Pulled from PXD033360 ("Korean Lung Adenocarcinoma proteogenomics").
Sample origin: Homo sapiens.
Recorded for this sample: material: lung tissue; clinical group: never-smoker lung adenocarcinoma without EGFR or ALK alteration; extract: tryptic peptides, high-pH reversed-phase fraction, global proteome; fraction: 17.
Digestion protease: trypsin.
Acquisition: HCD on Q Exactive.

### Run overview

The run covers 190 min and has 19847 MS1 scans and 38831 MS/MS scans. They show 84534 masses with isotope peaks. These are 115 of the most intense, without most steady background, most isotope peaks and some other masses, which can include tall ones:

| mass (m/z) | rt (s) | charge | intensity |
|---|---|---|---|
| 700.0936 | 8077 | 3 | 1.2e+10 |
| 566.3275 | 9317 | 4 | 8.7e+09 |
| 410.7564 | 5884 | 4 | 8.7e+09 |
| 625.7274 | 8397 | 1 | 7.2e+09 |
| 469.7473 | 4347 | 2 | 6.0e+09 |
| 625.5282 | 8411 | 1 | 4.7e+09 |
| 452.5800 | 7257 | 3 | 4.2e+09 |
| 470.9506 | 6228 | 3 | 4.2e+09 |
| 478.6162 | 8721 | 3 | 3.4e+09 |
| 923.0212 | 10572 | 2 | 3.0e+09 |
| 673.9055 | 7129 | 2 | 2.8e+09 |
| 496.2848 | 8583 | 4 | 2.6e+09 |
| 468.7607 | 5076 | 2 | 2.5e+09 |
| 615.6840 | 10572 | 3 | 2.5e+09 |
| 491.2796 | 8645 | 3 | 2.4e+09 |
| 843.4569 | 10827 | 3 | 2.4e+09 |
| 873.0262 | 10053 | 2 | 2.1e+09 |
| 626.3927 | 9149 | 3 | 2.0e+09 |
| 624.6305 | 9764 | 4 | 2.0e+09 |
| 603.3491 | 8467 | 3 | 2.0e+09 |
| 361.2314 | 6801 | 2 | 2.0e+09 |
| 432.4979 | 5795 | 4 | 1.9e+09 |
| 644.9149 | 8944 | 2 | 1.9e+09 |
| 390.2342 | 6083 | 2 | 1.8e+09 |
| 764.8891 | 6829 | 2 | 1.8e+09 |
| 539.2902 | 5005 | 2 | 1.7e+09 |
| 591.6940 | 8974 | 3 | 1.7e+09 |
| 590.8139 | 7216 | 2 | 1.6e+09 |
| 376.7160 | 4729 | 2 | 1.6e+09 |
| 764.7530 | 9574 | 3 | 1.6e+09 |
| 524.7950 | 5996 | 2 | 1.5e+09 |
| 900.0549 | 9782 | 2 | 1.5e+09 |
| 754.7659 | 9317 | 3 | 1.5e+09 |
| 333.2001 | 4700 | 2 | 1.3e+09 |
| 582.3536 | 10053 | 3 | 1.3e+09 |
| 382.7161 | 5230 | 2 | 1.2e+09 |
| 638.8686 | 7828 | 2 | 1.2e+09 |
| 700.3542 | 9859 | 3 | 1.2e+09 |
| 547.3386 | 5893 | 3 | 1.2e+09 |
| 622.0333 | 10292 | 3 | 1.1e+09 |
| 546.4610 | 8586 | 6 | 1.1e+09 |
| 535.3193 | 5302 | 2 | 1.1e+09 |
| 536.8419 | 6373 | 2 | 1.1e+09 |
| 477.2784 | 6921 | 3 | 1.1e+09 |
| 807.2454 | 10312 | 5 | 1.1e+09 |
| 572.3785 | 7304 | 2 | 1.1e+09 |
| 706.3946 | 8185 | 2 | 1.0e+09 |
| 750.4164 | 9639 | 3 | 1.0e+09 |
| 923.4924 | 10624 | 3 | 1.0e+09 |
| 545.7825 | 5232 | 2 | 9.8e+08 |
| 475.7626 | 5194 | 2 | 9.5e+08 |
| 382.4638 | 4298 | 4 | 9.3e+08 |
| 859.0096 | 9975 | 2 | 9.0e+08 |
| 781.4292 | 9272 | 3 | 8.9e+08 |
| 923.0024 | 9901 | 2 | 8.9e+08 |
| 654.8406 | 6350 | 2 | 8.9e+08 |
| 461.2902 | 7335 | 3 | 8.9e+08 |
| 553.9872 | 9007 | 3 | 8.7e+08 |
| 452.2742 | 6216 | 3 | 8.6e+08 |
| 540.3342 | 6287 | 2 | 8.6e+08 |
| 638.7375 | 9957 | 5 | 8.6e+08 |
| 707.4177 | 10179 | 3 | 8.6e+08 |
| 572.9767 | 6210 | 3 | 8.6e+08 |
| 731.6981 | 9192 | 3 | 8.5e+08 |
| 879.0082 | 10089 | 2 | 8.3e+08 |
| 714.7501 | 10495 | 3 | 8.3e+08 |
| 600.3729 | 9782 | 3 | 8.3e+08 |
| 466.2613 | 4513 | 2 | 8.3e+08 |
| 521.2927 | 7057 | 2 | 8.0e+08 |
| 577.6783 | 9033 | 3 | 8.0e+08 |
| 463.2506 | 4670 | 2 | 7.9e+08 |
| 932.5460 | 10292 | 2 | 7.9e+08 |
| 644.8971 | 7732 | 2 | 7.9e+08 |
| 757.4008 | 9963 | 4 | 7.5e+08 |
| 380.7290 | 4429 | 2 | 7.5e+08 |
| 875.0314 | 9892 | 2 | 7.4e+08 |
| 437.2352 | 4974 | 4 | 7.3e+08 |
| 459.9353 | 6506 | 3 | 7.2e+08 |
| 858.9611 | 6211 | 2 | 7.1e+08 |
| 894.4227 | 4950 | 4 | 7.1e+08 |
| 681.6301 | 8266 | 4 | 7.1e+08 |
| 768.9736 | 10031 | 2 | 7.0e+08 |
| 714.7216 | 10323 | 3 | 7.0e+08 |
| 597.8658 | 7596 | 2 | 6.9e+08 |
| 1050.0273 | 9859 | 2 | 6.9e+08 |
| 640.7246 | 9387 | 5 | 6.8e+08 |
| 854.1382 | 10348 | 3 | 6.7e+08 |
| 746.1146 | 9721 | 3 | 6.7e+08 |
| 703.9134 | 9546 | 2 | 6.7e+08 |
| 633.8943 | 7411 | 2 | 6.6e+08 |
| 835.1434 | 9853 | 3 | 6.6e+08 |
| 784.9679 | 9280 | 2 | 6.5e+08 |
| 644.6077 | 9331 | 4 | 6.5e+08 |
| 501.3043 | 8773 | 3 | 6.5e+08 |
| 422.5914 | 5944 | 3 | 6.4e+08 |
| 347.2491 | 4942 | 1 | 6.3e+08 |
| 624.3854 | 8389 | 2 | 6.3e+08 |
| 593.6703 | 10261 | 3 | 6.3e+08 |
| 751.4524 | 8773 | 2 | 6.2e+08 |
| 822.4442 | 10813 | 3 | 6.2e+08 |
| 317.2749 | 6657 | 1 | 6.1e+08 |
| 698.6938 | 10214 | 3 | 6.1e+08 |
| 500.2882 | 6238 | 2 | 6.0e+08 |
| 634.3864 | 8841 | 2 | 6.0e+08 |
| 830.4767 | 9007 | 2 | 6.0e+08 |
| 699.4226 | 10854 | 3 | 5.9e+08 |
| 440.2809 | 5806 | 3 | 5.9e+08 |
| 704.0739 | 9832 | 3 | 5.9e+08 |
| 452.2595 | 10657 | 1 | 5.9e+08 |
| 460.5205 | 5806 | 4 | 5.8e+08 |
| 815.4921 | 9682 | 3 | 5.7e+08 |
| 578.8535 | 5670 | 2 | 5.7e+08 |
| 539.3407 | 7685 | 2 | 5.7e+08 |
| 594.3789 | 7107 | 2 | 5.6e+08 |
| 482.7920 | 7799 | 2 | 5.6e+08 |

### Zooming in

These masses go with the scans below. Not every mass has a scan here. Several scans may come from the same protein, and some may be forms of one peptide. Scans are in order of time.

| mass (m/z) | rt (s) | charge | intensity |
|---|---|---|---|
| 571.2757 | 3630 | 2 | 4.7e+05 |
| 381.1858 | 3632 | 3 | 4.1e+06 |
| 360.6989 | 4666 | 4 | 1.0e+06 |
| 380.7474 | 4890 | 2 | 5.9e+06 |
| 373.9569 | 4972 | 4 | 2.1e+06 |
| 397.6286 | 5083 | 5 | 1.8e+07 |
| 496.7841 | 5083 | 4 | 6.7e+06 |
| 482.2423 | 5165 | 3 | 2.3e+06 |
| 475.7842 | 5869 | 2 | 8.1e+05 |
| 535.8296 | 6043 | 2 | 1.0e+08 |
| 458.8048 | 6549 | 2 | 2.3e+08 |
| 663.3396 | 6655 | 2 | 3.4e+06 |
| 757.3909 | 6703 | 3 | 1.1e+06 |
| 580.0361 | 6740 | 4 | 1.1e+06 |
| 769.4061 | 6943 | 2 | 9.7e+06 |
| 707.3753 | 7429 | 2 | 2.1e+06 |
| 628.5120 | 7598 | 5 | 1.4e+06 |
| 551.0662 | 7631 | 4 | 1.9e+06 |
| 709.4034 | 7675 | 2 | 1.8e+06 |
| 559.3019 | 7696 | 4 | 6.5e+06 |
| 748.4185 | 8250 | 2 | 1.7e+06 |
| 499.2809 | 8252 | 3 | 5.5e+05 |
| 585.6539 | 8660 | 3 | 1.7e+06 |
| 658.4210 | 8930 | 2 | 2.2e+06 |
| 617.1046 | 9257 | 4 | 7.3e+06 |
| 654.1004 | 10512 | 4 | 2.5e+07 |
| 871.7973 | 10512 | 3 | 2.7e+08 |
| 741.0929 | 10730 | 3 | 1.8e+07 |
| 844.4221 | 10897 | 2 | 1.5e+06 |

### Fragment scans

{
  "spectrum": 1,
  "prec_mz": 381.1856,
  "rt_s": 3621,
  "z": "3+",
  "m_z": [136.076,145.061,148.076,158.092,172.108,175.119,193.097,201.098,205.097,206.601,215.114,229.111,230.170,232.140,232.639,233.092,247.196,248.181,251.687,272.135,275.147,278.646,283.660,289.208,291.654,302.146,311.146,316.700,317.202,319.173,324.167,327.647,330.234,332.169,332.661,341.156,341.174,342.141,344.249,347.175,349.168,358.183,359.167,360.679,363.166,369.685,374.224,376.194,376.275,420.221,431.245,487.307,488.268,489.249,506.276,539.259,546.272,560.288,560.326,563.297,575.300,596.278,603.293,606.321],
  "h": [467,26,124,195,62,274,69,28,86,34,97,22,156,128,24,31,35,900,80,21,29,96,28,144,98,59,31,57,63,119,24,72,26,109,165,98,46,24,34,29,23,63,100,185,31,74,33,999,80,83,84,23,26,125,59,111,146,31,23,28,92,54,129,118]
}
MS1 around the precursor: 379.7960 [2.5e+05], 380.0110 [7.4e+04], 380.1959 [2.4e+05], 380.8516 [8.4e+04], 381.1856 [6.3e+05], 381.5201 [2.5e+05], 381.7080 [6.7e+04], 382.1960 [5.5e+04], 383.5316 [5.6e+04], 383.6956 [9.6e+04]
Ion assignments: 175.119 (y1+); 232.140 (y2+); 319.173 (y3+); 376.194 (y4+); 539.259 (y5+); 596.278 (y6+); 431.245 (b3+); 546.272 (b4+); 603.293 (b5+); 158.092 (y1-NH3+); 215.114 (y2-NH3+); 302.146 (y3-NH3+); 358.183 (y4-H2O+); 359.167 (y4-NH3+); 575.300 (a5+); 145.061 (int(GS)); 136.076 (immonium Y); 230.170 (cleaved tag)
Peptide call: [TMT6plex]-GGSDGYGSGR
Estimated confidence: 0.99
Alternatives: none in contention
Protein: Heterogeneous nuclear ribonucleoproteins A2/B1 (HNRNPA2B1, P22626)

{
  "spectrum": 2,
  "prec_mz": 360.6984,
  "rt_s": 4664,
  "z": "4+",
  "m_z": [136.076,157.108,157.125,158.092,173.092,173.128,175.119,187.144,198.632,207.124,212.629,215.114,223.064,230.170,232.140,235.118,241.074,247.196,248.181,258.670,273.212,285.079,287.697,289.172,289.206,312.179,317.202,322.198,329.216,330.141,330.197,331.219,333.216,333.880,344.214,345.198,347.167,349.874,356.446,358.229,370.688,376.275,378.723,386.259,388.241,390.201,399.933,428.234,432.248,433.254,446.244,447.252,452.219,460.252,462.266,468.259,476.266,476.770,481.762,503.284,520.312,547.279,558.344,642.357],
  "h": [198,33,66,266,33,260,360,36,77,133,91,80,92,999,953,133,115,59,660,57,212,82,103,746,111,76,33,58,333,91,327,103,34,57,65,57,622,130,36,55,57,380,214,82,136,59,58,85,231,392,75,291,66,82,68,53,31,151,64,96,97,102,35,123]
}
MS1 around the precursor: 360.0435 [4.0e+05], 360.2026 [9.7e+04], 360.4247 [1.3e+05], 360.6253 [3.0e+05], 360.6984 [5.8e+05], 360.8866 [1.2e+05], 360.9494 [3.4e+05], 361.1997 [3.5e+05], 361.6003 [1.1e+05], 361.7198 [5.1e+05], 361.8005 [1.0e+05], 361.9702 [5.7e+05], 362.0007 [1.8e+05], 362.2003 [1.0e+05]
Ion assignments: 175.119 (y1+); 232.140 (y2+); 347.167 (y3+); 460.252 (y4+); 547.279 (y5+); 432.248 (b2+); 503.284 (b3+); 330.197 (b4++); 378.723 (b5++); 447.252 (b6++); 157.108 (y1-H2O+); 158.092 (y1-NH3+); 215.114 (y2-NH3+); 330.141 (y3-NH3+); 642.357 (b4-NH3+); 481.762 (b7-H2O++); 333.216 (a1+); 356.446 (precursor-NH3++++); 230.170 (cleaved tag)
Peptide call: [TMT6plex]-MAARPHSIDGR
Estimated confidence: 0.99
Alternatives: none in contention
Protein: Heterogeneous nuclear ribonucleoproteins A2/B1 (HNRNPA2B1, P22626)

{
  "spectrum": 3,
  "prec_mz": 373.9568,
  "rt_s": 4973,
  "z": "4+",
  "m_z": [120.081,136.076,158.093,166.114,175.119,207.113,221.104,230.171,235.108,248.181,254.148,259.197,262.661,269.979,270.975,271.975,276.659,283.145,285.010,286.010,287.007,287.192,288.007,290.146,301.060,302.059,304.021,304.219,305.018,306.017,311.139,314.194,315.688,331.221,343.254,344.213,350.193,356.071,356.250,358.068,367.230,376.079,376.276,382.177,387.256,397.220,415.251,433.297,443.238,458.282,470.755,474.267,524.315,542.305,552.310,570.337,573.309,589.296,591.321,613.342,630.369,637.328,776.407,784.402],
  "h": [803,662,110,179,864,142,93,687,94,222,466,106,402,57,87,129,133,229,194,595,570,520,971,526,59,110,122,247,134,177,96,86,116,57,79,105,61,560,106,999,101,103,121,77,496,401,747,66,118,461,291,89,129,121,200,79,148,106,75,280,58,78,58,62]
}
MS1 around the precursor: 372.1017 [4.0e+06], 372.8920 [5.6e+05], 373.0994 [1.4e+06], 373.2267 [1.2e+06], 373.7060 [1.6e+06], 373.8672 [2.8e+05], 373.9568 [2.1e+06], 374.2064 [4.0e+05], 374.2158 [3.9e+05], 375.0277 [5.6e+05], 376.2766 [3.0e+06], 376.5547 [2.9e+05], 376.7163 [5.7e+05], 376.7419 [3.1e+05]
Ion assignments: 175.119 (y1+); 331.221 (y2+); 166.114 (y2++); 630.369 (y5+); 315.688 (y5++); 397.220 (y6++); 470.755 (y7++); 287.192 (b1+); 415.251 (b2+); 552.310 (b3+); 276.659 (b3++); 350.193 (b4++); 158.093 (y1-NH3+); 314.194 (y2-NH3+); 443.238 (y3-NH3+); 542.305 (y4-NH3+); 613.342 (y5-NH3+); 776.407 (y6-NH3+); 259.197 (a1+); 387.256 (a2+); 524.315 (a3+); 207.113 (int(YA-CO)); 235.108 (int(YA)); 283.145 (int(FY-CO)); 311.139 (int(FY)); 382.177 (int(FYA)); 120.081 (immonium F); 136.076 (immonium Y); 230.171 (cleaved tag)
Peptide call: [TMT6plex]-GQHFYAVERR selected as M+1
Estimated confidence: 0.99
Alternatives: none in contention
Protein: Thyroid receptor-interacting protein 6 (TRIP6, Q15654)

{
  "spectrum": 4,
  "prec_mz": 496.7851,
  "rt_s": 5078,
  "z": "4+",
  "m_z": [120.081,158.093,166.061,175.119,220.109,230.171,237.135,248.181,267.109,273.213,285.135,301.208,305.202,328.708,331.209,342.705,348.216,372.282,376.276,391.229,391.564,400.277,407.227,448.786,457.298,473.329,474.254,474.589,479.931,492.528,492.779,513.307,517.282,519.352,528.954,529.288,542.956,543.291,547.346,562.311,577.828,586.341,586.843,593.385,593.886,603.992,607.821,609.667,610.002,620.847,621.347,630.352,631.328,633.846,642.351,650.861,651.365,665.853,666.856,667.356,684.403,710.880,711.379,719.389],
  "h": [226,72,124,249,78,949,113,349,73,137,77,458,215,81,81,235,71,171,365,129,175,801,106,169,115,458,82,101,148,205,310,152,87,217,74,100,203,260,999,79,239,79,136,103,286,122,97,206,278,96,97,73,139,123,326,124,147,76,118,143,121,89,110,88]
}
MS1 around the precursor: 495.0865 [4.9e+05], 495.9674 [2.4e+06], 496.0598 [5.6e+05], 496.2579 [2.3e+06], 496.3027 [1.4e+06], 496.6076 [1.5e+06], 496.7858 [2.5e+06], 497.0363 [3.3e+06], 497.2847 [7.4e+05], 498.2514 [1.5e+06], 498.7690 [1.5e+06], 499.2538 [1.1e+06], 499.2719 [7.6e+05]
Ion assignments: 376.276 (y1+); 473.329 (y2+); 457.298 (y5++); 305.202 (y5+++); 348.216 (y6+++); 586.341 (y7++); 391.229 (y7+++); 650.861 (y8++); 719.389 (y9++); 479.931 (y9+++); 528.954 (y10+++); 301.208 (b1+); 400.277 (b2+); 547.346 (b3+); 684.403 (b4+); 342.705 (b4++); 407.227 (b5++); 448.786 (y5-NH3++); 513.307 (y6-NH3++); 577.828 (y7-NH3++); 642.351 (y8-NH3++); 710.880 (y9-NH3++); 273.213 (a1+); 372.282 (a2+); 519.352 (a3+); 492.528 (precursor-NH3++++); 267.109 (int(HE)); 285.135 (int(FH)); 120.081 (immonium F); 230.171 (cleaved tag); 391.564 (y7+++ isotope); 492.779 (precursor-NH3++++ isotope); 529.288 (y10+++ isotope); 651.365 (y8++ isotope); 711.379 (y9-NH3++ isotope)
Peptide call: [TMT6plex]-AVFHEEEQRRPK[TMT6plex]
Estimated confidence: 0.99
Alternatives: none in contention
Protein: AP-3 complex subunit delta-1 (AP3D1, O14617)

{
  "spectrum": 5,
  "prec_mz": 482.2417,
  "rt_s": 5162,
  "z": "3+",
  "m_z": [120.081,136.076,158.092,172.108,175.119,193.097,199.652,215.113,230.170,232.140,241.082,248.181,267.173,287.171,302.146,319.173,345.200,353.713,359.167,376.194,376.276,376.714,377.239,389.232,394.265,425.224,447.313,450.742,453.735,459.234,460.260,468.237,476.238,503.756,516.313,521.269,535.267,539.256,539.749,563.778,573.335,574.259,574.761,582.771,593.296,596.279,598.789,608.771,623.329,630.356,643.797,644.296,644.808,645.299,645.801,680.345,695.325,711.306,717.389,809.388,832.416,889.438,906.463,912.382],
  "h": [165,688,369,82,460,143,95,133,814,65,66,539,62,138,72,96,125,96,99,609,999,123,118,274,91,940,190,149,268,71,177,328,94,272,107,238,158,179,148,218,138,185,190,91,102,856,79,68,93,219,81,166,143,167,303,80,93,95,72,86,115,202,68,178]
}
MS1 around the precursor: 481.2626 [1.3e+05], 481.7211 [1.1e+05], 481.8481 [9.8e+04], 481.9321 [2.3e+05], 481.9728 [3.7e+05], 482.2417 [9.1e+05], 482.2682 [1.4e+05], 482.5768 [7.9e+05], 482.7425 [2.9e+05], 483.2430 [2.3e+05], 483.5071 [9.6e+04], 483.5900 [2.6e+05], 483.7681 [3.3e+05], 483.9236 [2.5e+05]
Compared with scan 1, the neutral mass is about 303.17 Da heavier. Shared peaks include that scan's y1+, y2+, y3+, y4+, y5+ and y6+. Shifted by that mass: that scan's b5+ to 906.463 (b7+ here).
Ion assignments: 175.119 (y1+); 232.140 (y2+); 319.173 (y3+); 376.194 (y4+); 539.256 (y5+); 596.279 (y6+); 711.306 (y7+); 912.382 (y10+); 377.239 (b1+); 267.173 (b2++); 425.224 (b6++); 906.463 (b7+); 453.735 (b7++); 535.267 (b8++); 563.778 (b9++); 158.092 (y1-NH3+); 215.113 (y2-NH3+); 302.146 (y3-NH3+); 359.167 (y4-NH3+); 516.313 (b2-NH3+); 573.335 (b3-NH3+); 287.171 (b3-NH3++); 630.356 (b4-NH3+); 717.389 (b5-NH3+); 832.416 (b6-NH3+); 889.438 (b7-NH3+); 476.238 (precursor-H2O+++); 120.081 (immonium F); 136.076 (immonium Y); 230.170 (cleaved tag)
Peptide call: [TMT6plex]-FRGGSDGYGSGR
Estimated confidence: 0.99
Alternatives: none in contention
Protein: Heterogeneous nuclear ribonucleoproteins A2/B1 (HNRNPA2B1, P22626)

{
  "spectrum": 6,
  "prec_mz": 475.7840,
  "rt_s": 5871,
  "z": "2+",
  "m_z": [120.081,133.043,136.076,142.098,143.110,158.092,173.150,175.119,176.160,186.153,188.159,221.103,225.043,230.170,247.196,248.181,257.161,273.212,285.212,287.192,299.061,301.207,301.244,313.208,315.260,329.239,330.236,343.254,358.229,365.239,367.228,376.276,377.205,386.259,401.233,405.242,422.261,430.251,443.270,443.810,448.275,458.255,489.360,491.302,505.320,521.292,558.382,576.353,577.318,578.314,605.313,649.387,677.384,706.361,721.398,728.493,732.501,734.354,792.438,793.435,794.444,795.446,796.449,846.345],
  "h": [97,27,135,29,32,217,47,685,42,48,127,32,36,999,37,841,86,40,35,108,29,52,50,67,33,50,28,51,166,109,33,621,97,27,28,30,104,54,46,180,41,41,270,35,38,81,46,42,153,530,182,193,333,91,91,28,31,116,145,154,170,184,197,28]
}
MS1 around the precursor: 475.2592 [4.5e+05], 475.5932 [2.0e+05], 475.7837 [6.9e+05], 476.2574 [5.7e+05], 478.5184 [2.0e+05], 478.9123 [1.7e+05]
Ion assignments: 175.119 (y1+); 287.192 (b1+); 358.229 (b2+); 521.292 (b3+); 578.314 (b4+); 677.384 (b5+); 158.092 (y1-NH3+); 257.161 (y2-NH3+); 330.236 (a2+); 649.387 (a5+); 136.076 (immonium Y); 230.170 (cleaved tag)
Peptide call: [TMT6plex]-GAYGVVR
Estimated confidence: 0.95
Alternatives: none in contention
Protein: Calcium/calmodulin-dependent protein kinase kinase 1 (CAMKK1, Q8N5S9)

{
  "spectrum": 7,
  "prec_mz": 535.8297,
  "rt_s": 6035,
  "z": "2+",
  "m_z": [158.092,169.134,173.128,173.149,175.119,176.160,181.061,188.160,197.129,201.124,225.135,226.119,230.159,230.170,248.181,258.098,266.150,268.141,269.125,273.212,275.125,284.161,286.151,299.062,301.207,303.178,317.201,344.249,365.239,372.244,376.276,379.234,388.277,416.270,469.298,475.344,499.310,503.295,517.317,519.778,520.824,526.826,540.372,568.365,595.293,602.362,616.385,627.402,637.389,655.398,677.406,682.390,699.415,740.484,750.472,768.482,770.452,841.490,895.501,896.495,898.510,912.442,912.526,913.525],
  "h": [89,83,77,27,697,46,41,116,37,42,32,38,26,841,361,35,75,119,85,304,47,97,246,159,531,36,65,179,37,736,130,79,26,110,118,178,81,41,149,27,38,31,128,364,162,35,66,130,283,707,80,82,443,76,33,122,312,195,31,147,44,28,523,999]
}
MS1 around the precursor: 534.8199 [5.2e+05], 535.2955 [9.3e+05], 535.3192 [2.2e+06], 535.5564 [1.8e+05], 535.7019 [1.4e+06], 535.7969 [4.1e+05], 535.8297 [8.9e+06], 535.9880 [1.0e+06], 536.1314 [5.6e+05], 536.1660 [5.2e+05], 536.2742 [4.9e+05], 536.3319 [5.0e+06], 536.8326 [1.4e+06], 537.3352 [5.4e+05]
Ion assignments: 175.119 (y1+); 303.178 (y2+); 503.295 (y4+); 602.362 (y5+); 699.415 (y6+); 770.452 (y7+); 301.207 (b1+); 372.244 (b2+); 469.298 (b3+); 568.365 (b4+); 655.398 (b5+); 768.482 (b6+); 158.092 (y1-NH3+); 286.151 (y2-NH3+); 682.390 (y6-NH3+); 637.389 (b5-H2O+); 750.472 (b6-H2O+); 273.212 (a1+); 344.249 (a2+); 540.372 (a4+); 627.402 (a5+); 740.484 (a6+); 526.826 (precursor-H2O++); 169.134 (int(PV-CO)); 173.128 (int(SI-CO)); 197.129 (int(PV)); 201.124 (int(SI)); 266.150 (int(PVS-H2O)); 284.161 (int(PVS)); 230.170 (cleaved tag)
Peptide call: [TMT6plex]-AAPVSIQR
Estimated confidence: 0.99
Alternatives: none in contention
Protein: LIM and SH3 domain protein 1 (LASP1, Q14847)

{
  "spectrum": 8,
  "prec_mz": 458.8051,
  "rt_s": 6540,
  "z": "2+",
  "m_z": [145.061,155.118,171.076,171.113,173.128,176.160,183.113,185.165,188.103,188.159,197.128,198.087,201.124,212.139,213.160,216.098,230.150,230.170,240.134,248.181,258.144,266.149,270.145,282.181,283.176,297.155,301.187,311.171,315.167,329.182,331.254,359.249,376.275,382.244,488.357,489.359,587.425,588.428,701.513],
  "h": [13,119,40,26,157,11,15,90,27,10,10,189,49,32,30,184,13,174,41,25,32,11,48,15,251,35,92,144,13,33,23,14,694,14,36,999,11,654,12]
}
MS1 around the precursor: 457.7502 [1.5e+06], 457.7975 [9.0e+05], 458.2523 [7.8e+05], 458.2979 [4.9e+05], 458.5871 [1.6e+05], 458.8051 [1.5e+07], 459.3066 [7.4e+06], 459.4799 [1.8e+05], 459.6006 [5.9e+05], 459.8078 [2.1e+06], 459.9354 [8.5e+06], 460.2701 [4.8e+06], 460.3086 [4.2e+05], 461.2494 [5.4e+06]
Ion assignments: 376.275 (y1+); 489.359 (y2+); 588.428 (y3+); 701.513 (y4+); 216.098 (b3+); 329.182 (b4+); 359.249 (y1-NH3+); 198.087 (b3-H2O+); 311.171 (b4-H2O+); 188.103 (a3+); 301.187 (a4+); 145.061 (int(GS)); 173.128 (int(SI-CO)); 183.113 (int(SI-H2O)); 185.165 (int(IV-CO)); 201.124 (int(SI)); 213.160 (int(IV)); 240.134 (int(GSI-H2O)); 258.144 (int(GSI)); 230.170 (cleaved tag)
Peptide call: AGSIVLK[TMT6plex]
Estimated confidence: 0.95
Alternatives: none in contention
Protein: Actin-related protein 2/3 complex subunit 5 (ARPC5, O15511)

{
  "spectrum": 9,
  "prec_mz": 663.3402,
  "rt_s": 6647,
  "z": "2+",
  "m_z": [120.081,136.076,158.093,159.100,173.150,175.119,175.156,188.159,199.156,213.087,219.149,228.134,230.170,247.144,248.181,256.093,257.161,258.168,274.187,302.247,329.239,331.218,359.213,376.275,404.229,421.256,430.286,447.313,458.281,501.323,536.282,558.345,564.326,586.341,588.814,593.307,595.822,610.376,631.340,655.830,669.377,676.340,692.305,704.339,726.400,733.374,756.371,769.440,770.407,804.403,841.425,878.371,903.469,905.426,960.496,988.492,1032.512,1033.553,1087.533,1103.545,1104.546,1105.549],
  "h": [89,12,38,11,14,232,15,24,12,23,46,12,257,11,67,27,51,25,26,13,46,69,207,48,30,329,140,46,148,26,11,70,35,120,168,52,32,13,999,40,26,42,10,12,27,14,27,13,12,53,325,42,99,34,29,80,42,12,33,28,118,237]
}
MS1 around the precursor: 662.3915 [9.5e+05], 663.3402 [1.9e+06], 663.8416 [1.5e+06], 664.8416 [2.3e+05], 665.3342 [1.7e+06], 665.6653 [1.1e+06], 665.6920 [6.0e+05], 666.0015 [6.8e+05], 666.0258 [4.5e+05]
Ion assignments: 175.119 (y1+); 274.187 (y2+); 421.256 (y3+); 536.282 (y4+); 593.307 (y5+); 359.213 (b1+); 458.281 (b2+); 586.341 (b3+); 733.374 (b4+); 905.426 (b6+); 158.093 (y1-NH3+); 257.161 (y2-NH3+); 404.229 (y3-NH3+); 676.340 (y6-CH4SO+); 804.403 (y7-CH4SO+); 903.469 (y8-CH4SO+); 669.377 (b4-CH4SO+); 726.400 (b5-CH4SO+); 841.425 (b6-CH4SO+); 988.492 (b7-CH4SO+); 331.218 (a1+); 430.286 (a2+); 558.345 (a3+); 631.340 (precursor-CH4SO++); 120.081 (immonium F); 230.170 (cleaved tag)
Peptide call: [TMT6plex]-EVQM[Oxidation]GDFVR
Estimated confidence: 0.99
Alternatives: none in contention
Protein: Peptidyl-prolyl cis-trans isomerase FKBP10 (FKBP10, Q96AY3)

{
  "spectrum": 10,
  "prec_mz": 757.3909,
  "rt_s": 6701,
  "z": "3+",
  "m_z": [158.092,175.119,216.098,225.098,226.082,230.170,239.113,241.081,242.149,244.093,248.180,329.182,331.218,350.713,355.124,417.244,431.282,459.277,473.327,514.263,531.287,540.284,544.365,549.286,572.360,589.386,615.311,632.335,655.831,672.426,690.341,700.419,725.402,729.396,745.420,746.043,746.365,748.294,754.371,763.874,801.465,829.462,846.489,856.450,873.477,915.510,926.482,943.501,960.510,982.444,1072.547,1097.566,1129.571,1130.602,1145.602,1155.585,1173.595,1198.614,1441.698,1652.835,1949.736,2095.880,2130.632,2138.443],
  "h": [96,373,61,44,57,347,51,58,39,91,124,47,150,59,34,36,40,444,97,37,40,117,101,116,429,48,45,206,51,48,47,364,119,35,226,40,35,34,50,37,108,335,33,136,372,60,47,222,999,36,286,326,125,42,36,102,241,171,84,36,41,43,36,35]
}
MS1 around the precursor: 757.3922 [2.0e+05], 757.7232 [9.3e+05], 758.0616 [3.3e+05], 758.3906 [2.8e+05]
Ion assignments: 175.119 (y1+); 417.244 (y3+); 531.287 (y4+); 632.335 (y5+); 745.420 (y6+); 873.477 (y7+); 960.510 (y8+); 1097.566 (y9+); 549.286 (y9++); 1198.614 (y10+); 1441.698 (y12+); 331.218 (b1+); 459.277 (b2+); 572.360 (b3+); 700.419 (b4+); 829.462 (b5+); 943.501 (b6+); 1072.547 (b7+); 1173.595 (b8+); 655.831 (b9++); 158.092 (y1-NH3+); 514.263 (y4-NH3+); 615.311 (y5-NH3+); 856.450 (y7-NH3+); 540.284 (y9-H2O++); 926.482 (b6-NH3+); 1155.585 (b8-H2O+); 690.341 (b10-H2O++); 754.371 (b11-H2O++); 431.282 (a2+); 544.365 (a3+); 672.426 (a4+); 801.465 (a5+); 915.510 (a6+); 1145.602 (a8+); 216.098 (int(SQ)); 225.098 (int(HS)); 226.082 (int(EN-H2O)); 239.113 (int(TH)); 242.149 (int(QL)); 244.093 (int(EN)); 329.182 (int(SQL)); 230.170 (cleaved tag)
Peptide call: [TMT6plex]-TQLQENETHSQLTNLER
Estimated confidence: 0.99
Alternatives: none in contention
Protein: Intraflagellar transport protein 74 homolog (IFT74, Q96LB3)

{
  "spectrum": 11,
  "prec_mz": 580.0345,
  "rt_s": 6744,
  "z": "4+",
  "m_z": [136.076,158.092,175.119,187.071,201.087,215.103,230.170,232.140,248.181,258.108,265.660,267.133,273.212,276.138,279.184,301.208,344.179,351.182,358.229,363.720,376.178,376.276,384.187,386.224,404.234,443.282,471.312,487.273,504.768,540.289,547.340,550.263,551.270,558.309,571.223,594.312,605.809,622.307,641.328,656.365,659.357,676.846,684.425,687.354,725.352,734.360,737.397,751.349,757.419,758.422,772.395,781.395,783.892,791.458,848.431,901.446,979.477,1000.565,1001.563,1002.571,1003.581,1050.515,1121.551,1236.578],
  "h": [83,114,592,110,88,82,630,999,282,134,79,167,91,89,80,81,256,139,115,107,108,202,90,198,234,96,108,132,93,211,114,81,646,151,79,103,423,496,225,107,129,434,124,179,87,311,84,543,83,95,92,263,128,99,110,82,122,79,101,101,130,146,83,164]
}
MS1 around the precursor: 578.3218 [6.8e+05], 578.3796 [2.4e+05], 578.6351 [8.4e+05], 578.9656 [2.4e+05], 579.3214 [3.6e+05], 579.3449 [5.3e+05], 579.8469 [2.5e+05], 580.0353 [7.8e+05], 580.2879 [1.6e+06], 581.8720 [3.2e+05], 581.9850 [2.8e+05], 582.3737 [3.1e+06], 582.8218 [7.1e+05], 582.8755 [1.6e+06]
Ion assignments: 175.119 (y1+); 232.140 (y2+); 781.395 (y7+); 504.768 (y9++); 540.289 (y10++); 605.809 (y11++); 641.328 (y12++); 676.846 (y13++); 734.360 (y14++); 783.892 (y15++); 404.234 (b2+); 551.270 (b3+); 622.307 (b4+); 751.349 (b5+); 158.092 (y1-NH3+); 725.352 (y14-H2O++); 386.224 (b2-H2O+); 487.273 (b3-CH4SO+); 558.309 (b4-CH4SO+); 687.354 (b5-CH4SO+); 901.446 (b7-CH4SO+); 594.312 (a4+); 187.071 (int(DA)); 201.087 (int(AE)); 215.103 (int(VD)); 258.108 (int(DAA)); 550.263 (int(PHSID)); 230.170 (cleaved tag)
Peptide call: [TMT6plex]-SSM[Oxidation]AEVDAAMAARPHSIDGR
Estimated confidence: 0.99
Alternatives: none in contention
Protein: Heterogeneous nuclear ribonucleoproteins A2/B1 (HNRNPA2B1, P22626)

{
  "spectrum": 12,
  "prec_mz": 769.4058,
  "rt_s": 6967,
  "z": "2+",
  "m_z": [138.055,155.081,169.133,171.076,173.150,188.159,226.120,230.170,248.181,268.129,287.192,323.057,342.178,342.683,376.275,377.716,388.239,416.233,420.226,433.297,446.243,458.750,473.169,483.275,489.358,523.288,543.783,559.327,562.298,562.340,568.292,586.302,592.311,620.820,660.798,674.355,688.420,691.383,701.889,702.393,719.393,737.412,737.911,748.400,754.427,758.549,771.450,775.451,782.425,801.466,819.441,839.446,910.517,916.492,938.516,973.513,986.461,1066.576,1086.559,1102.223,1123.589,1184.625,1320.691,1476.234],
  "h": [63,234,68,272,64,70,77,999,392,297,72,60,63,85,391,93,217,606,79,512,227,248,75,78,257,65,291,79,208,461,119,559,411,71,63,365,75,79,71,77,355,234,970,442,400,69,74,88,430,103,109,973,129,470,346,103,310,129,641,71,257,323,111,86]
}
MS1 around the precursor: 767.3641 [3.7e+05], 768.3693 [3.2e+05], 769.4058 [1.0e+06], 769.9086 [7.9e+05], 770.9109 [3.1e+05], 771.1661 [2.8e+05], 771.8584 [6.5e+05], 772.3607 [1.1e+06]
Ion assignments: none made
Peptide call: no peptide assigned

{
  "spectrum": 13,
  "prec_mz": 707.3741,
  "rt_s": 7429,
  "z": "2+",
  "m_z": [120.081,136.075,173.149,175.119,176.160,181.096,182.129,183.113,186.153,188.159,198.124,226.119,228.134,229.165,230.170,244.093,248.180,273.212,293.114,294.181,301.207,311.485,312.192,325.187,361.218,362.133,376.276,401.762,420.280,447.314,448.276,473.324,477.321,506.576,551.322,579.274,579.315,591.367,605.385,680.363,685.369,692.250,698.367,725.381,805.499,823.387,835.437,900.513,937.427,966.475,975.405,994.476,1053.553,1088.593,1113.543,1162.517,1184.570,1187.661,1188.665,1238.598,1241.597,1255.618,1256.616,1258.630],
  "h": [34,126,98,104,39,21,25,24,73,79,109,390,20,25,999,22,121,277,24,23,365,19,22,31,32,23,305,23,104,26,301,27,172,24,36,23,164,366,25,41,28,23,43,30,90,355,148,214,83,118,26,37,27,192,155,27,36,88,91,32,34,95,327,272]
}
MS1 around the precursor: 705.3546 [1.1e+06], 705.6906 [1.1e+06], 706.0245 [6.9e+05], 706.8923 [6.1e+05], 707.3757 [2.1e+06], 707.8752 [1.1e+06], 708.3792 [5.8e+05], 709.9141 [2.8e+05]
Ion assignments: 376.276 (y1+); 477.321 (y2+); 591.367 (y3+); 835.437 (y5+); 966.475 (y6+); 1113.543 (y7+); 301.207 (b1+); 448.276 (b2+); 579.315 (b3+); 823.387 (b5+); 937.427 (b6+); 273.212 (a1+); 420.280 (a2+); 551.322 (a3+); 698.367 (precursor-H2O++); 120.081 (immonium F); 230.170 (cleaved tag)
Peptide call: [TMT6plex]-AFMEDNTK[TMT6plex]
Estimated confidence: 0.99
Alternatives: none in contention
Protein: Olfactomedin-like protein 1 (OLFML1, Q6UWY5)

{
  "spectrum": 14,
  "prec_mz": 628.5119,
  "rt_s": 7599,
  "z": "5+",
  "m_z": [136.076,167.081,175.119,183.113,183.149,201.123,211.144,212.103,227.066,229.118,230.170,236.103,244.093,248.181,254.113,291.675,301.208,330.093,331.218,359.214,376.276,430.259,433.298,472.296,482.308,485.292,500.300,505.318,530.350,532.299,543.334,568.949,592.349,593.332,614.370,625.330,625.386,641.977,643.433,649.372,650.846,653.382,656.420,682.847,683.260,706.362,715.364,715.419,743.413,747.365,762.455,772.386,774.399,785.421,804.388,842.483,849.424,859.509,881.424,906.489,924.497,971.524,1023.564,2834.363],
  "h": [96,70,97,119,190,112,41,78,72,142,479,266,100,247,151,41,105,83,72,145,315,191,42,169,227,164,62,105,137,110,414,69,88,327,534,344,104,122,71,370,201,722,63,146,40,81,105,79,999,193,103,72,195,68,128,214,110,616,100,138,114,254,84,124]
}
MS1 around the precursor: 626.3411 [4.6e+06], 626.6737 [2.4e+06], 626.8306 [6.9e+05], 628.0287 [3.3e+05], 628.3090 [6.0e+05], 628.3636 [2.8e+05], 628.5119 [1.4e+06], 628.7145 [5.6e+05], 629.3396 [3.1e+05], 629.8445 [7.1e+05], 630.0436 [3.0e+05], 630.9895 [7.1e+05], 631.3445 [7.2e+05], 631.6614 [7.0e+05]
Ion assignments: 376.276 (y1+); 433.298 (y2+); 530.350 (y3+); 359.214 (b1+); 472.296 (b2+); 543.334 (b3+); 614.370 (b4+); 743.413 (b5+); 842.483 (b6+); 971.524 (b7+); 331.218 (a1+); 715.419 (a5+); 230.170 (cleaved tag)
Peptide call: [TMT6plex]-ELAAEVEVQDGPNEDGEM[Oxidation]FM[Oxidation]RPGK[TMT6plex]
Estimated confidence: 0.90
Alternatives: none in contention
Protein: Cytochrome c1, heme protein, mitochondrial (CYC1, P08574)

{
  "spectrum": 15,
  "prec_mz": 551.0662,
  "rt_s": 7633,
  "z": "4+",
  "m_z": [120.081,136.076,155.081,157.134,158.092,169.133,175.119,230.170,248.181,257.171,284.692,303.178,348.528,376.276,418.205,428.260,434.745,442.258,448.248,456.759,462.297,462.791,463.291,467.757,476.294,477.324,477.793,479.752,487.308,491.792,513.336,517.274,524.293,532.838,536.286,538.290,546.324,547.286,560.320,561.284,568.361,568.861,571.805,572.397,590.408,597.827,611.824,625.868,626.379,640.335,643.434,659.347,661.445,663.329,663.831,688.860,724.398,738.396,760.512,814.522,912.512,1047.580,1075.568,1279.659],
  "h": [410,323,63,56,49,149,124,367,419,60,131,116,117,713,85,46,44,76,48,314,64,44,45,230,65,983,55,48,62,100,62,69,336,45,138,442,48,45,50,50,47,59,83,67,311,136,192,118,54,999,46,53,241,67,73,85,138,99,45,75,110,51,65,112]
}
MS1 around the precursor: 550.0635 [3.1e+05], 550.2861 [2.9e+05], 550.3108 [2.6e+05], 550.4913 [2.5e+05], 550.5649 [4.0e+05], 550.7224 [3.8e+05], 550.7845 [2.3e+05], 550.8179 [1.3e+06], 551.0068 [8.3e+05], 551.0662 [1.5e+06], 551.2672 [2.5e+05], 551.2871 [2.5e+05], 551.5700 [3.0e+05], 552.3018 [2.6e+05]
Ion assignments: none made
Peptide call: no confident match

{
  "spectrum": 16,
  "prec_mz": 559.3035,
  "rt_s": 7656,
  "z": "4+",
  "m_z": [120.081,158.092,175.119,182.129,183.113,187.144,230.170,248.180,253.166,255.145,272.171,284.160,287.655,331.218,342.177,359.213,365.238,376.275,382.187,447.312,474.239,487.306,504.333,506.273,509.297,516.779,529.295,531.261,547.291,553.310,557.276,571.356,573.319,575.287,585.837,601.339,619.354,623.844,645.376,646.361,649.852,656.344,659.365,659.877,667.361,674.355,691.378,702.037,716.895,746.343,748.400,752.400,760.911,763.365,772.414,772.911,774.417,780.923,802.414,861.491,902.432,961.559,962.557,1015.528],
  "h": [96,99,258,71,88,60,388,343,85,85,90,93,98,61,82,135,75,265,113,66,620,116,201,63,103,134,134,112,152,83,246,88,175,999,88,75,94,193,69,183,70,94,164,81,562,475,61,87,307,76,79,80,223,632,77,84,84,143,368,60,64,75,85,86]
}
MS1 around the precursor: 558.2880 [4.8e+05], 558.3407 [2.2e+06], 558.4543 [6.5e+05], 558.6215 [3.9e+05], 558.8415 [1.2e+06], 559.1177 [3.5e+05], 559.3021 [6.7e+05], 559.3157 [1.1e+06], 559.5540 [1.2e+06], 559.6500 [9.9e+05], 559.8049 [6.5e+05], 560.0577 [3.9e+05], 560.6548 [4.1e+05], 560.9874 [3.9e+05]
Ion assignments: 175.119 (y1+); 272.171 (y2+); 763.365 (y6+); 382.187 (y6++); 516.779 (y8++); 573.319 (y9++); 623.844 (y10++); 667.361 (y11++); 716.895 (y12++); 780.923 (y13++); 359.213 (b1+); 474.239 (b2+); 575.287 (b3+); 674.355 (b4+); 802.414 (b5+); 158.092 (y1-NH3+); 255.145 (y2-NH3+); 746.343 (y6-NH3+); 902.432 (y7-NH3+); 1015.528 (y8-NH3+); 772.414 (y13-NH3++); 557.276 (b3-H2O+); 656.344 (b4-H2O+); 331.218 (a1+); 547.291 (a3+); 646.361 (a4+); 774.417 (a5+); 230.170 (cleaved tag); 772.911 (y13-NH3++ isotope)
Peptide call: [TMT6plex]-EDTVQVSTLLRPPHC[Carbamidomethyl]PR
Estimated confidence: 0.99
Alternatives: none in contention
Protein: Peptidyl-prolyl cis-trans isomerase FKBP10 (FKBP10, Q96AY3)

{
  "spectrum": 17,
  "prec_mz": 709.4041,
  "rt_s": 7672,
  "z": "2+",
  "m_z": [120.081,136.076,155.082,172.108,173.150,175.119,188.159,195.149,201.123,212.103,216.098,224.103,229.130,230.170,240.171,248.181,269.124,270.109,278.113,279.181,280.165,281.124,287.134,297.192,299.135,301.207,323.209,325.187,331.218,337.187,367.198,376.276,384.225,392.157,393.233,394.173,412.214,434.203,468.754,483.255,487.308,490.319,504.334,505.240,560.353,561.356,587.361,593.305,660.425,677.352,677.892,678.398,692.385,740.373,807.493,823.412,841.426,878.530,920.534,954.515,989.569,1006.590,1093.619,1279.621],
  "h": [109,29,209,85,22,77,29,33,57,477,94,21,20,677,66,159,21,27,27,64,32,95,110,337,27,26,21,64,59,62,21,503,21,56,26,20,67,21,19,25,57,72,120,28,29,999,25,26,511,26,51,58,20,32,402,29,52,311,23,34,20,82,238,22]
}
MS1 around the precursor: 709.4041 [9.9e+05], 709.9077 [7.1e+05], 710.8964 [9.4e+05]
Ion assignments: 376.276 (y1+); 504.334 (y2+); 561.356 (y3+); 660.425 (y4+); 807.493 (y5+); 878.530 (y6+); 1006.590 (y7+); 1093.619 (y8+); 155.082 (b2+); 212.103 (b3+); 325.187 (b4+); 412.214 (b5+); 487.308 (y2-NH3+); 989.569 (y7-NH3+); 593.305 (b7-H2O+); 740.373 (b8-H2O+); 297.192 (a4+); 384.225 (a5+); 201.123 (int(LS)); 216.098 (int(SQ)); 269.124 (int(SQA-H2O)); 287.134 (int(SQA)); 434.203 (int(SQAF)); 483.255 (int(PGLSQ)); 120.081 (immonium F); 230.170 (cleaved tag)
Peptide call: GPGLSQAFVGQK[TMT6plex]
Estimated confidence: 0.99
Alternatives: none in contention
Protein: Filamin-C (FLNC, Q14315)

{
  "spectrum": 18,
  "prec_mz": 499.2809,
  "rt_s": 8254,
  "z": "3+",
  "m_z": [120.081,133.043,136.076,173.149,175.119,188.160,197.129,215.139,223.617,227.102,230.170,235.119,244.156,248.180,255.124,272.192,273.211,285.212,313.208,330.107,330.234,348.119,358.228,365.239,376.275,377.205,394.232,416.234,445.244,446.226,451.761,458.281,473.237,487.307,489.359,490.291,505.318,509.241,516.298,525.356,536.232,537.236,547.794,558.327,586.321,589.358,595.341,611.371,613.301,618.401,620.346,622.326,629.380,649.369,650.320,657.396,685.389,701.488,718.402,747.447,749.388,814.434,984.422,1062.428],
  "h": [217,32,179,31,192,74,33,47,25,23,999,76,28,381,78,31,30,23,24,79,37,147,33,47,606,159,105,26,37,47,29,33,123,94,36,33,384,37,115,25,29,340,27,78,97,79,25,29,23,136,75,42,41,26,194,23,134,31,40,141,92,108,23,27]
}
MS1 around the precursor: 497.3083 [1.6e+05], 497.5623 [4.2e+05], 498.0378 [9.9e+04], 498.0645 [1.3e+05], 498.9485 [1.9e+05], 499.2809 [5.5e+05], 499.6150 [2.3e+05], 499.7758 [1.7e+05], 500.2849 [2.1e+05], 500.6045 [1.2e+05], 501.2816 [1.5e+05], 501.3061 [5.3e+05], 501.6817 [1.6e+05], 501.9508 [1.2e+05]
Ion assignments: 376.275 (y1+); 505.318 (y2+); 618.401 (y3+); 747.447 (y4+); 377.205 (b1+); 537.236 (b2+); 650.320 (b3+); 749.388 (b4+); 487.307 (y2-H2O+); 244.156 (y2-H2O++); 473.237 (b2-CH4SO+); 586.321 (b3-CH4SO+); 685.389 (b4-CH4SO+); 814.434 (b5-CH4SO+); 509.241 (a2+); 622.326 (a3+); 133.043 (immonium C(cam)); 230.170 (cleaved tag)
Peptide call: [TMT6plex]-M[Oxidation]C[Carbamidomethyl]LVEIEK[TMT6plex]
Estimated confidence: 0.99
Alternatives: none in contention
Protein: NADH-ubiquinone oxidoreductase 75 kDa subunit, mitochondrial (NDUFS1, P28331)

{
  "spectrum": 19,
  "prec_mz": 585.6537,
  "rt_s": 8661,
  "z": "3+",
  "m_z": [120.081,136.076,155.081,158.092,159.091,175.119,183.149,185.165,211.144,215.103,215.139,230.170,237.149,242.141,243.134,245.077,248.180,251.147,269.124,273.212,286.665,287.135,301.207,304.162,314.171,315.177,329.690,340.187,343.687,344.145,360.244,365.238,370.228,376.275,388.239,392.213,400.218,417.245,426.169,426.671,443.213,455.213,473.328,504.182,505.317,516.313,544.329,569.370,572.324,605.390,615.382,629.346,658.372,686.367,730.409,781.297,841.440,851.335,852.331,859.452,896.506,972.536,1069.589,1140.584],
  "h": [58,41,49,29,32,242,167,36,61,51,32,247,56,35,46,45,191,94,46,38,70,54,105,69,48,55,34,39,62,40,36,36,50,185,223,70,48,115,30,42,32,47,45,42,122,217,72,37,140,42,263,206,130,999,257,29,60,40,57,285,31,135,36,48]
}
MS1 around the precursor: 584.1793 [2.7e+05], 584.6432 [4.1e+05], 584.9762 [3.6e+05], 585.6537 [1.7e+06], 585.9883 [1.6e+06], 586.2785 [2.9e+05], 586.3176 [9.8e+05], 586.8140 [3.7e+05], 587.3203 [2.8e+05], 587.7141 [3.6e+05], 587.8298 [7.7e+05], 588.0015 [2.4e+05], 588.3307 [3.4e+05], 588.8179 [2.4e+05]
Ion assignments: 175.119 (y1+); 304.162 (y2+); 417.245 (y3+); 516.313 (y4+); 615.382 (y5+); 730.409 (y6+); 859.452 (y7+); 972.536 (y8+); 1069.589 (y9+); 301.207 (b1+); 388.239 (b2+); 572.324 (b4+); 629.346 (b5+); 686.367 (b6+); 896.506 (b8+); 158.092 (y1-NH3+); 287.135 (y2-NH3+); 400.218 (y3-NH3+); 841.440 (y7-H2O+); 370.228 (b2-H2O+); 273.212 (a1+); 360.244 (a2+); 544.329 (a4+); 658.372 (a6+); 155.081 (int(GP)); 183.149 (int(PL-CO)); 211.144 (int(PL)); 215.103 (int(DV)); 215.139 (int(LE-CO)); 243.134 (int(LE)); 245.077 (int(ED)); 314.171 (int(DVV)); 340.187 (int(PLE)); 344.145 (int(EDV)); 443.213 (int(EDVV)); 455.213 (int(PLED)); 230.170 (cleaved tag)
Peptide call: [TMT6plex]-ASP[Oxidation]AGGPLEDVVIER
Estimated confidence: 0.75
Alternatives: something unlisted [0.25]
Protein: Peptidyl-prolyl cis-trans isomerase FKBP10 (FKBP10, Q96AY3), if the peptide is right

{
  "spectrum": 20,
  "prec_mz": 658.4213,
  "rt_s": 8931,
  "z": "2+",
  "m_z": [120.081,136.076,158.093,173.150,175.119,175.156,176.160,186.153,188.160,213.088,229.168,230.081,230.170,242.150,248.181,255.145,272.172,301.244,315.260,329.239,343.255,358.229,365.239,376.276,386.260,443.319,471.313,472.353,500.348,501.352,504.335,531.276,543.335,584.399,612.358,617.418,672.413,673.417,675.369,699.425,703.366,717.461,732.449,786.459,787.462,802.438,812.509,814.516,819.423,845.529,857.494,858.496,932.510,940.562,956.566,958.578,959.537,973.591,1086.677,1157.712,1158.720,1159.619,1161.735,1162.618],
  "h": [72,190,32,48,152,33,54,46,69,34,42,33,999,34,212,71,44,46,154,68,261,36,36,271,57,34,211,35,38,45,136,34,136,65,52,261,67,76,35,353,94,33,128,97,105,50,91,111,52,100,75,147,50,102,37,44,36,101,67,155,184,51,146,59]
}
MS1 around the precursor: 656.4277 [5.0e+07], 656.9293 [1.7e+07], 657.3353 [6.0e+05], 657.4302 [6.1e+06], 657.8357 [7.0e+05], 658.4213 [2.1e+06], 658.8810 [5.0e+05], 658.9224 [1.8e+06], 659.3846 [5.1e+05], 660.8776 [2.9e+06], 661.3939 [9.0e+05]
Ion assignments: 376.276 (y1+); 504.335 (y2+); 617.418 (y3+); 732.449 (y4+); 845.529 (y5+); 973.591 (y6+); 343.255 (b1+); 471.313 (b2+); 584.399 (b3+); 699.425 (b4+); 812.509 (b5+); 940.562 (b6+); 956.566 (y6-NH3+); 315.260 (a1+); 443.319 (a2+); 230.170 (cleaved tag)
Peptide call: [TMT6plex]-LQLDLQK[TMT6plex]
Estimated confidence: 0.99
Alternatives: none in contention
Protein: Intraflagellar transport protein 74 homolog (IFT74, Q96LB3)

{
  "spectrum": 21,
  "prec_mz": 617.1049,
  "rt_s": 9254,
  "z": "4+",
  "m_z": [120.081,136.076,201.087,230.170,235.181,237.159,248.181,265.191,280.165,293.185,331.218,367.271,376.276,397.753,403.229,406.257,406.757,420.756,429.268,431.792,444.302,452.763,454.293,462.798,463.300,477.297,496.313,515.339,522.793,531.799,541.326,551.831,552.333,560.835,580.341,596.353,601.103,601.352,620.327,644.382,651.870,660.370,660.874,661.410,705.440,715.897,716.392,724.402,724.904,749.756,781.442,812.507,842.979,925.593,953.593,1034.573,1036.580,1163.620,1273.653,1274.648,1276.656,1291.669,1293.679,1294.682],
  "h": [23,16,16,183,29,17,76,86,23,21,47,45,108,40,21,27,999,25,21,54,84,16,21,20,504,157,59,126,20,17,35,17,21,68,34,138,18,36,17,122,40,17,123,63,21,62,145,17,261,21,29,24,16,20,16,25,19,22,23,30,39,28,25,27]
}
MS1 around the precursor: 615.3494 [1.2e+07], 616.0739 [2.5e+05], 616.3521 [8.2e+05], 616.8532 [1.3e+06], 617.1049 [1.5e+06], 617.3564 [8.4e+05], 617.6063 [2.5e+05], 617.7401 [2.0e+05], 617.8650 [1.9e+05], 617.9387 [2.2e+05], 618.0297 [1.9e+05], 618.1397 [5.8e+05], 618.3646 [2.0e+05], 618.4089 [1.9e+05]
Ion assignments: 376.276 (y1+); 367.271 (y2++); 431.792 (y3++); 496.313 (y4++); 560.835 (y5++); 596.353 (y6++); 660.874 (y7++); 724.904 (y8++); 781.442 (y9++); 331.218 (b1+); 444.302 (b2+); 515.339 (b3+); 644.382 (b4+); 551.831 (y5-H2O++); 651.870 (y7-H2O++); 715.897 (y8-H2O++); 716.392 (y8-NH3++); 953.593 (b7-CH4SO+); 601.103 (precursor-CH4SO++++); 230.170 (cleaved tag); 552.333 (y5-H2O++ isotope); 601.352 (precursor-CH4SO++++ isotope)
Peptide call: [TMT6plex]-TLAEM[Oxidation]LLQEAEEEK[TMT6plex]K[TMT6plex]
Estimated confidence: 0.90
Alternatives: none in contention
Protein: Olfactomedin-like protein 1 (OLFML1, Q6UWY5)

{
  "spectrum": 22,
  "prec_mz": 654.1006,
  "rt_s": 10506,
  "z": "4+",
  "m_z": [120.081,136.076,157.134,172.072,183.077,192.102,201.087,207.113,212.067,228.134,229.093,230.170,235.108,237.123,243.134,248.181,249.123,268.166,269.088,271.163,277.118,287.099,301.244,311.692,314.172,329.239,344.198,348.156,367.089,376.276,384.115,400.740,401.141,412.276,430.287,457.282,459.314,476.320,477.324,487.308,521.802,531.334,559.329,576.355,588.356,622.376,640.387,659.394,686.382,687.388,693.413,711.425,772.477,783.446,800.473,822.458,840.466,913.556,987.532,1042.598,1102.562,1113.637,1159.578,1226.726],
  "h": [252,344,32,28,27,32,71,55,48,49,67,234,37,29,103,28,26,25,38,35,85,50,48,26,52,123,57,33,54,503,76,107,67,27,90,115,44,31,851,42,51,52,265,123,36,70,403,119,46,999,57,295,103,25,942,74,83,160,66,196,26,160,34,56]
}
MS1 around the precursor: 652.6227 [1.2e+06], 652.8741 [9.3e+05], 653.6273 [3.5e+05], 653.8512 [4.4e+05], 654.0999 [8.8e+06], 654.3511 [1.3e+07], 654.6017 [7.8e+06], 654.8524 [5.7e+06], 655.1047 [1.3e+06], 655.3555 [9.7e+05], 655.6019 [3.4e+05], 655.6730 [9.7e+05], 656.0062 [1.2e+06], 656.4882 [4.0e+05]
Ion assignments: 376.276 (y1+); 477.324 (y2+); 640.387 (y3+); 711.425 (y4+); 840.466 (y5+); 987.532 (y6+); 1102.562 (y7+); 1159.578 (y8+); 329.239 (b1+); 430.287 (b2+); 559.329 (b3+); 687.388 (b4+); 800.473 (b5+); 913.556 (b6+); 1042.598 (b7+); 1113.637 (b8+); 1226.726 (b9+); 459.314 (y2-H2O+); 622.376 (y3-H2O+); 311.692 (y3-H2O++); 693.413 (y4-H2O+); 822.458 (y5-H2O+); 412.276 (b2-H2O+); 783.446 (b5-NH3+); 301.244 (a1+); 531.334 (a3+); 659.394 (a4+); 772.477 (a5+); 172.072 (int(NG)); 183.077 (int(EA-H2O)); 201.087 (int(EA)); 207.113 (int(AY-CO)); 228.134 (int(IN)); 229.093 (int(NN)); 235.108 (int(AY)); 243.134 (int(IE)); 249.123 (int(FE-CO)); 277.118 (int(FE)); 287.099 (int(NGD)); 314.172 (int(IEA)); 348.156 (int(FEA)); 401.141 (int(NNGD)); 120.081 (immonium F); 136.076 (immonium Y); 230.170 (cleaved tag)
Peptide call: [TMT6plex]-VTEQLIEAINNGDFEAYTK[TMT6plex]
Estimated confidence: 0.99
Alternatives: none in contention
Protein: Calcium/calmodulin-dependent protein kinase type II subunit delta (CAMK2D, Q13557)

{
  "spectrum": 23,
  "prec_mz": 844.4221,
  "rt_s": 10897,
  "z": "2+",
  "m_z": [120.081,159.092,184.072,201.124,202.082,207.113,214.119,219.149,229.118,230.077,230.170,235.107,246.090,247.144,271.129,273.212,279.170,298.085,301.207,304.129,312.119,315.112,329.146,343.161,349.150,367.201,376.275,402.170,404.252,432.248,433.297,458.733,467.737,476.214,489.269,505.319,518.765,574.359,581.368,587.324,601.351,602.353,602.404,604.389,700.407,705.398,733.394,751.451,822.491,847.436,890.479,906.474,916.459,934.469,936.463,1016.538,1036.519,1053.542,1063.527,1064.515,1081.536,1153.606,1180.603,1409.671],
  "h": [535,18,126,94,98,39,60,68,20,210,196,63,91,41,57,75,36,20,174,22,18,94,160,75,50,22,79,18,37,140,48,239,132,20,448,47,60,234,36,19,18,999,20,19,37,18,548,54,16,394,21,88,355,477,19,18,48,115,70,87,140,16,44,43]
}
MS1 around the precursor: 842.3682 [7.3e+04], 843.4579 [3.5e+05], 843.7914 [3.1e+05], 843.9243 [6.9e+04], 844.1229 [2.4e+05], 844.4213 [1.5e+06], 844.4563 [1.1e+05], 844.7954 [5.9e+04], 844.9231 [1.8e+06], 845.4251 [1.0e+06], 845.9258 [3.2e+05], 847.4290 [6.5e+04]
Ion assignments: 279.170 (y2+); 301.207 (b1+); 432.248 (b2+); 489.269 (b3+); 602.353 (b4+); 733.394 (b5+); 847.436 (b6+); 934.469 (b7+); 1081.536 (b8+); 1180.603 (b9+); 1409.671 (b11+); 916.459 (b7-H2O+); 1063.527 (b8-H2O+); 1064.515 (b8-NH3+); 273.212 (a1+); 404.252 (a2+); 574.359 (a4+); 705.398 (a5+); 906.474 (a7+); 1053.542 (a8+); 184.072 (int(NS-H2O)); 201.124 (int(DI-CO)); 202.082 (int(NS)); 207.113 (int(SF-CO)); 214.119 (int(VN)); 219.149 (int(FV-CO)); 229.118 (int(DI)); 230.077 (int(ND)); 235.107 (int(SF)); 246.090 (int(MN)); 247.144 (int(FV)); 329.146 (int(VND)); 343.161 (int(NDI)); 349.150 (int(NSF)); 476.214 (int(FVND)); 120.081 (immonium F); 230.170 (cleaved tag)
Peptide call: [TMT6plex]-AMGIMNSFVNDIF
Estimated confidence: 0.99
Alternatives: none in contention
Protein: Histone H2B type 1-D (H2BC5, P58876) (or a close relative)

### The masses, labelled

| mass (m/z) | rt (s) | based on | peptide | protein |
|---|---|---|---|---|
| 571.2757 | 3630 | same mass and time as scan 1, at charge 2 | [TMT6plex]-GGSDGYGSGR | HNRNPA2B1 |
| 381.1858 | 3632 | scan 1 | [TMT6plex]-GGSDGYGSGR | HNRNPA2B1 |
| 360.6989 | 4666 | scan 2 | [TMT6plex]-MAARPHSIDGR | HNRNPA2B1 |
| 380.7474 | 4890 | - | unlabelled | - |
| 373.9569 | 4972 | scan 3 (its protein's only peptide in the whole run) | [TMT6plex]-GQHFYAVERR selected as M+1 | TRIP6 (rests on one peptide) |
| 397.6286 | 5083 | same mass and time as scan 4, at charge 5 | [TMT6plex]-AVFHEEEQRRPK[TMT6plex] | AP3D1 |
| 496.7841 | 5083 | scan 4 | [TMT6plex]-AVFHEEEQRRPK[TMT6plex] | AP3D1 |
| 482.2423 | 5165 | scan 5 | [TMT6plex]-FRGGSDGYGSGR | HNRNPA2B1 |
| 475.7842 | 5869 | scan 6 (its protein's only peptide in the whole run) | [TMT6plex]-GAYGVVR | CAMKK1 (rests on one peptide) |
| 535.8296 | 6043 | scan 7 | [TMT6plex]-AAPVSIQR | LASP1 |
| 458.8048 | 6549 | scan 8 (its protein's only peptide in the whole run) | AGSIVLK[TMT6plex] | ARPC5 (rests on one peptide) |
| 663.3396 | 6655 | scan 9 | [TMT6plex]-EVQM[Oxidation]GDFVR | FKBP10 |
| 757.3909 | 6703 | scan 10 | [TMT6plex]-TQLQENETHSQLTNLER | IFT74 |
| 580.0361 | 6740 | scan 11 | [TMT6plex]-SSM[Oxidation]AEVDAAMAARPHSIDGR | HNRNPA2B1 |
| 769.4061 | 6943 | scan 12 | unlabelled | - |
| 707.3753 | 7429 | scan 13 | [TMT6plex]-AFMEDNTK[TMT6plex] | OLFML1 |
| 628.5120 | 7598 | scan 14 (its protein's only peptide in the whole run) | [TMT6plex]-ELAAEVEVQDGPNEDGEM[Oxidation]FM[Oxidation]RPGK[TMT6plex] | CYC1 (rests on one peptide) |
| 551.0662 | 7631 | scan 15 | unlabelled | - |
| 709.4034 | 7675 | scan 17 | GPGLSQAFVGQK[TMT6plex] | FLNC |
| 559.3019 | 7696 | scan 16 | [TMT6plex]-EDTVQVSTLLRPPHC[Carbamidomethyl]PR | FKBP10 |
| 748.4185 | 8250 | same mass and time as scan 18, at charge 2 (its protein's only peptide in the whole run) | [TMT6plex]-M[Oxidation]C[Carbamidomethyl]LVEIEK[TMT6plex] | NDUFS1 (rests on one peptide) |
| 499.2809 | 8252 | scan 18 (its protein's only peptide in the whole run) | [TMT6plex]-M[Oxidation]C[Carbamidomethyl]LVEIEK[TMT6plex] | NDUFS1 (rests on one peptide) |
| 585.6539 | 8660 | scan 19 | [TMT6plex]-ASP[Oxidation]AGGPLEDVVIER (uncertain) | FKBP10, if the peptide is right |
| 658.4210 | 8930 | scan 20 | [TMT6plex]-LQLDLQK[TMT6plex] | IFT74 |
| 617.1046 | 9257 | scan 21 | [TMT6plex]-TLAEM[Oxidation]LLQEAEEEK[TMT6plex]K[TMT6plex] | OLFML1 |
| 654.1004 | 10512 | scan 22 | [TMT6plex]-VTEQLIEAINNGDFEAYTK[TMT6plex] | CAMK2D |
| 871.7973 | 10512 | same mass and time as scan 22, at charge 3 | [TMT6plex]-VTEQLIEAINNGDFEAYTK[TMT6plex] | CAMK2D |
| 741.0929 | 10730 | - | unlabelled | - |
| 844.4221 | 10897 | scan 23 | [TMT6plex]-AMGIMNSFVNDIF | H2BC5 (or a close relative) |

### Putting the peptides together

- Scans 1, 2, 5 and 11: 4 peptides of Heterogeneous nuclear ribonucleoproteins A2/B1 (HNRNPA2B1, P22626). These scans cover residues 70-89 and 227-238 of its 353 residues.
- Scans 9 and 16: 2 peptides of Peptidyl-prolyl cis-trans isomerase FKBP10 (FKBP10, Q96AY3). These scans cover residues 58-66 and 153-169 of its 582 residues. Scan 19 may belong here too.
- Scans 10 and 20: 2 peptides of Intraflagellar transport protein 74 homolog (IFT74, Q96LB3). These scans cover residues 449-455 and 531-547 of its 600 residues.
- Scans 13 and 21: 2 peptides of Olfactomedin-like protein 1 (OLFML1, Q6UWY5). These scans cover residues 118-132 and 194-201 of its 402 residues.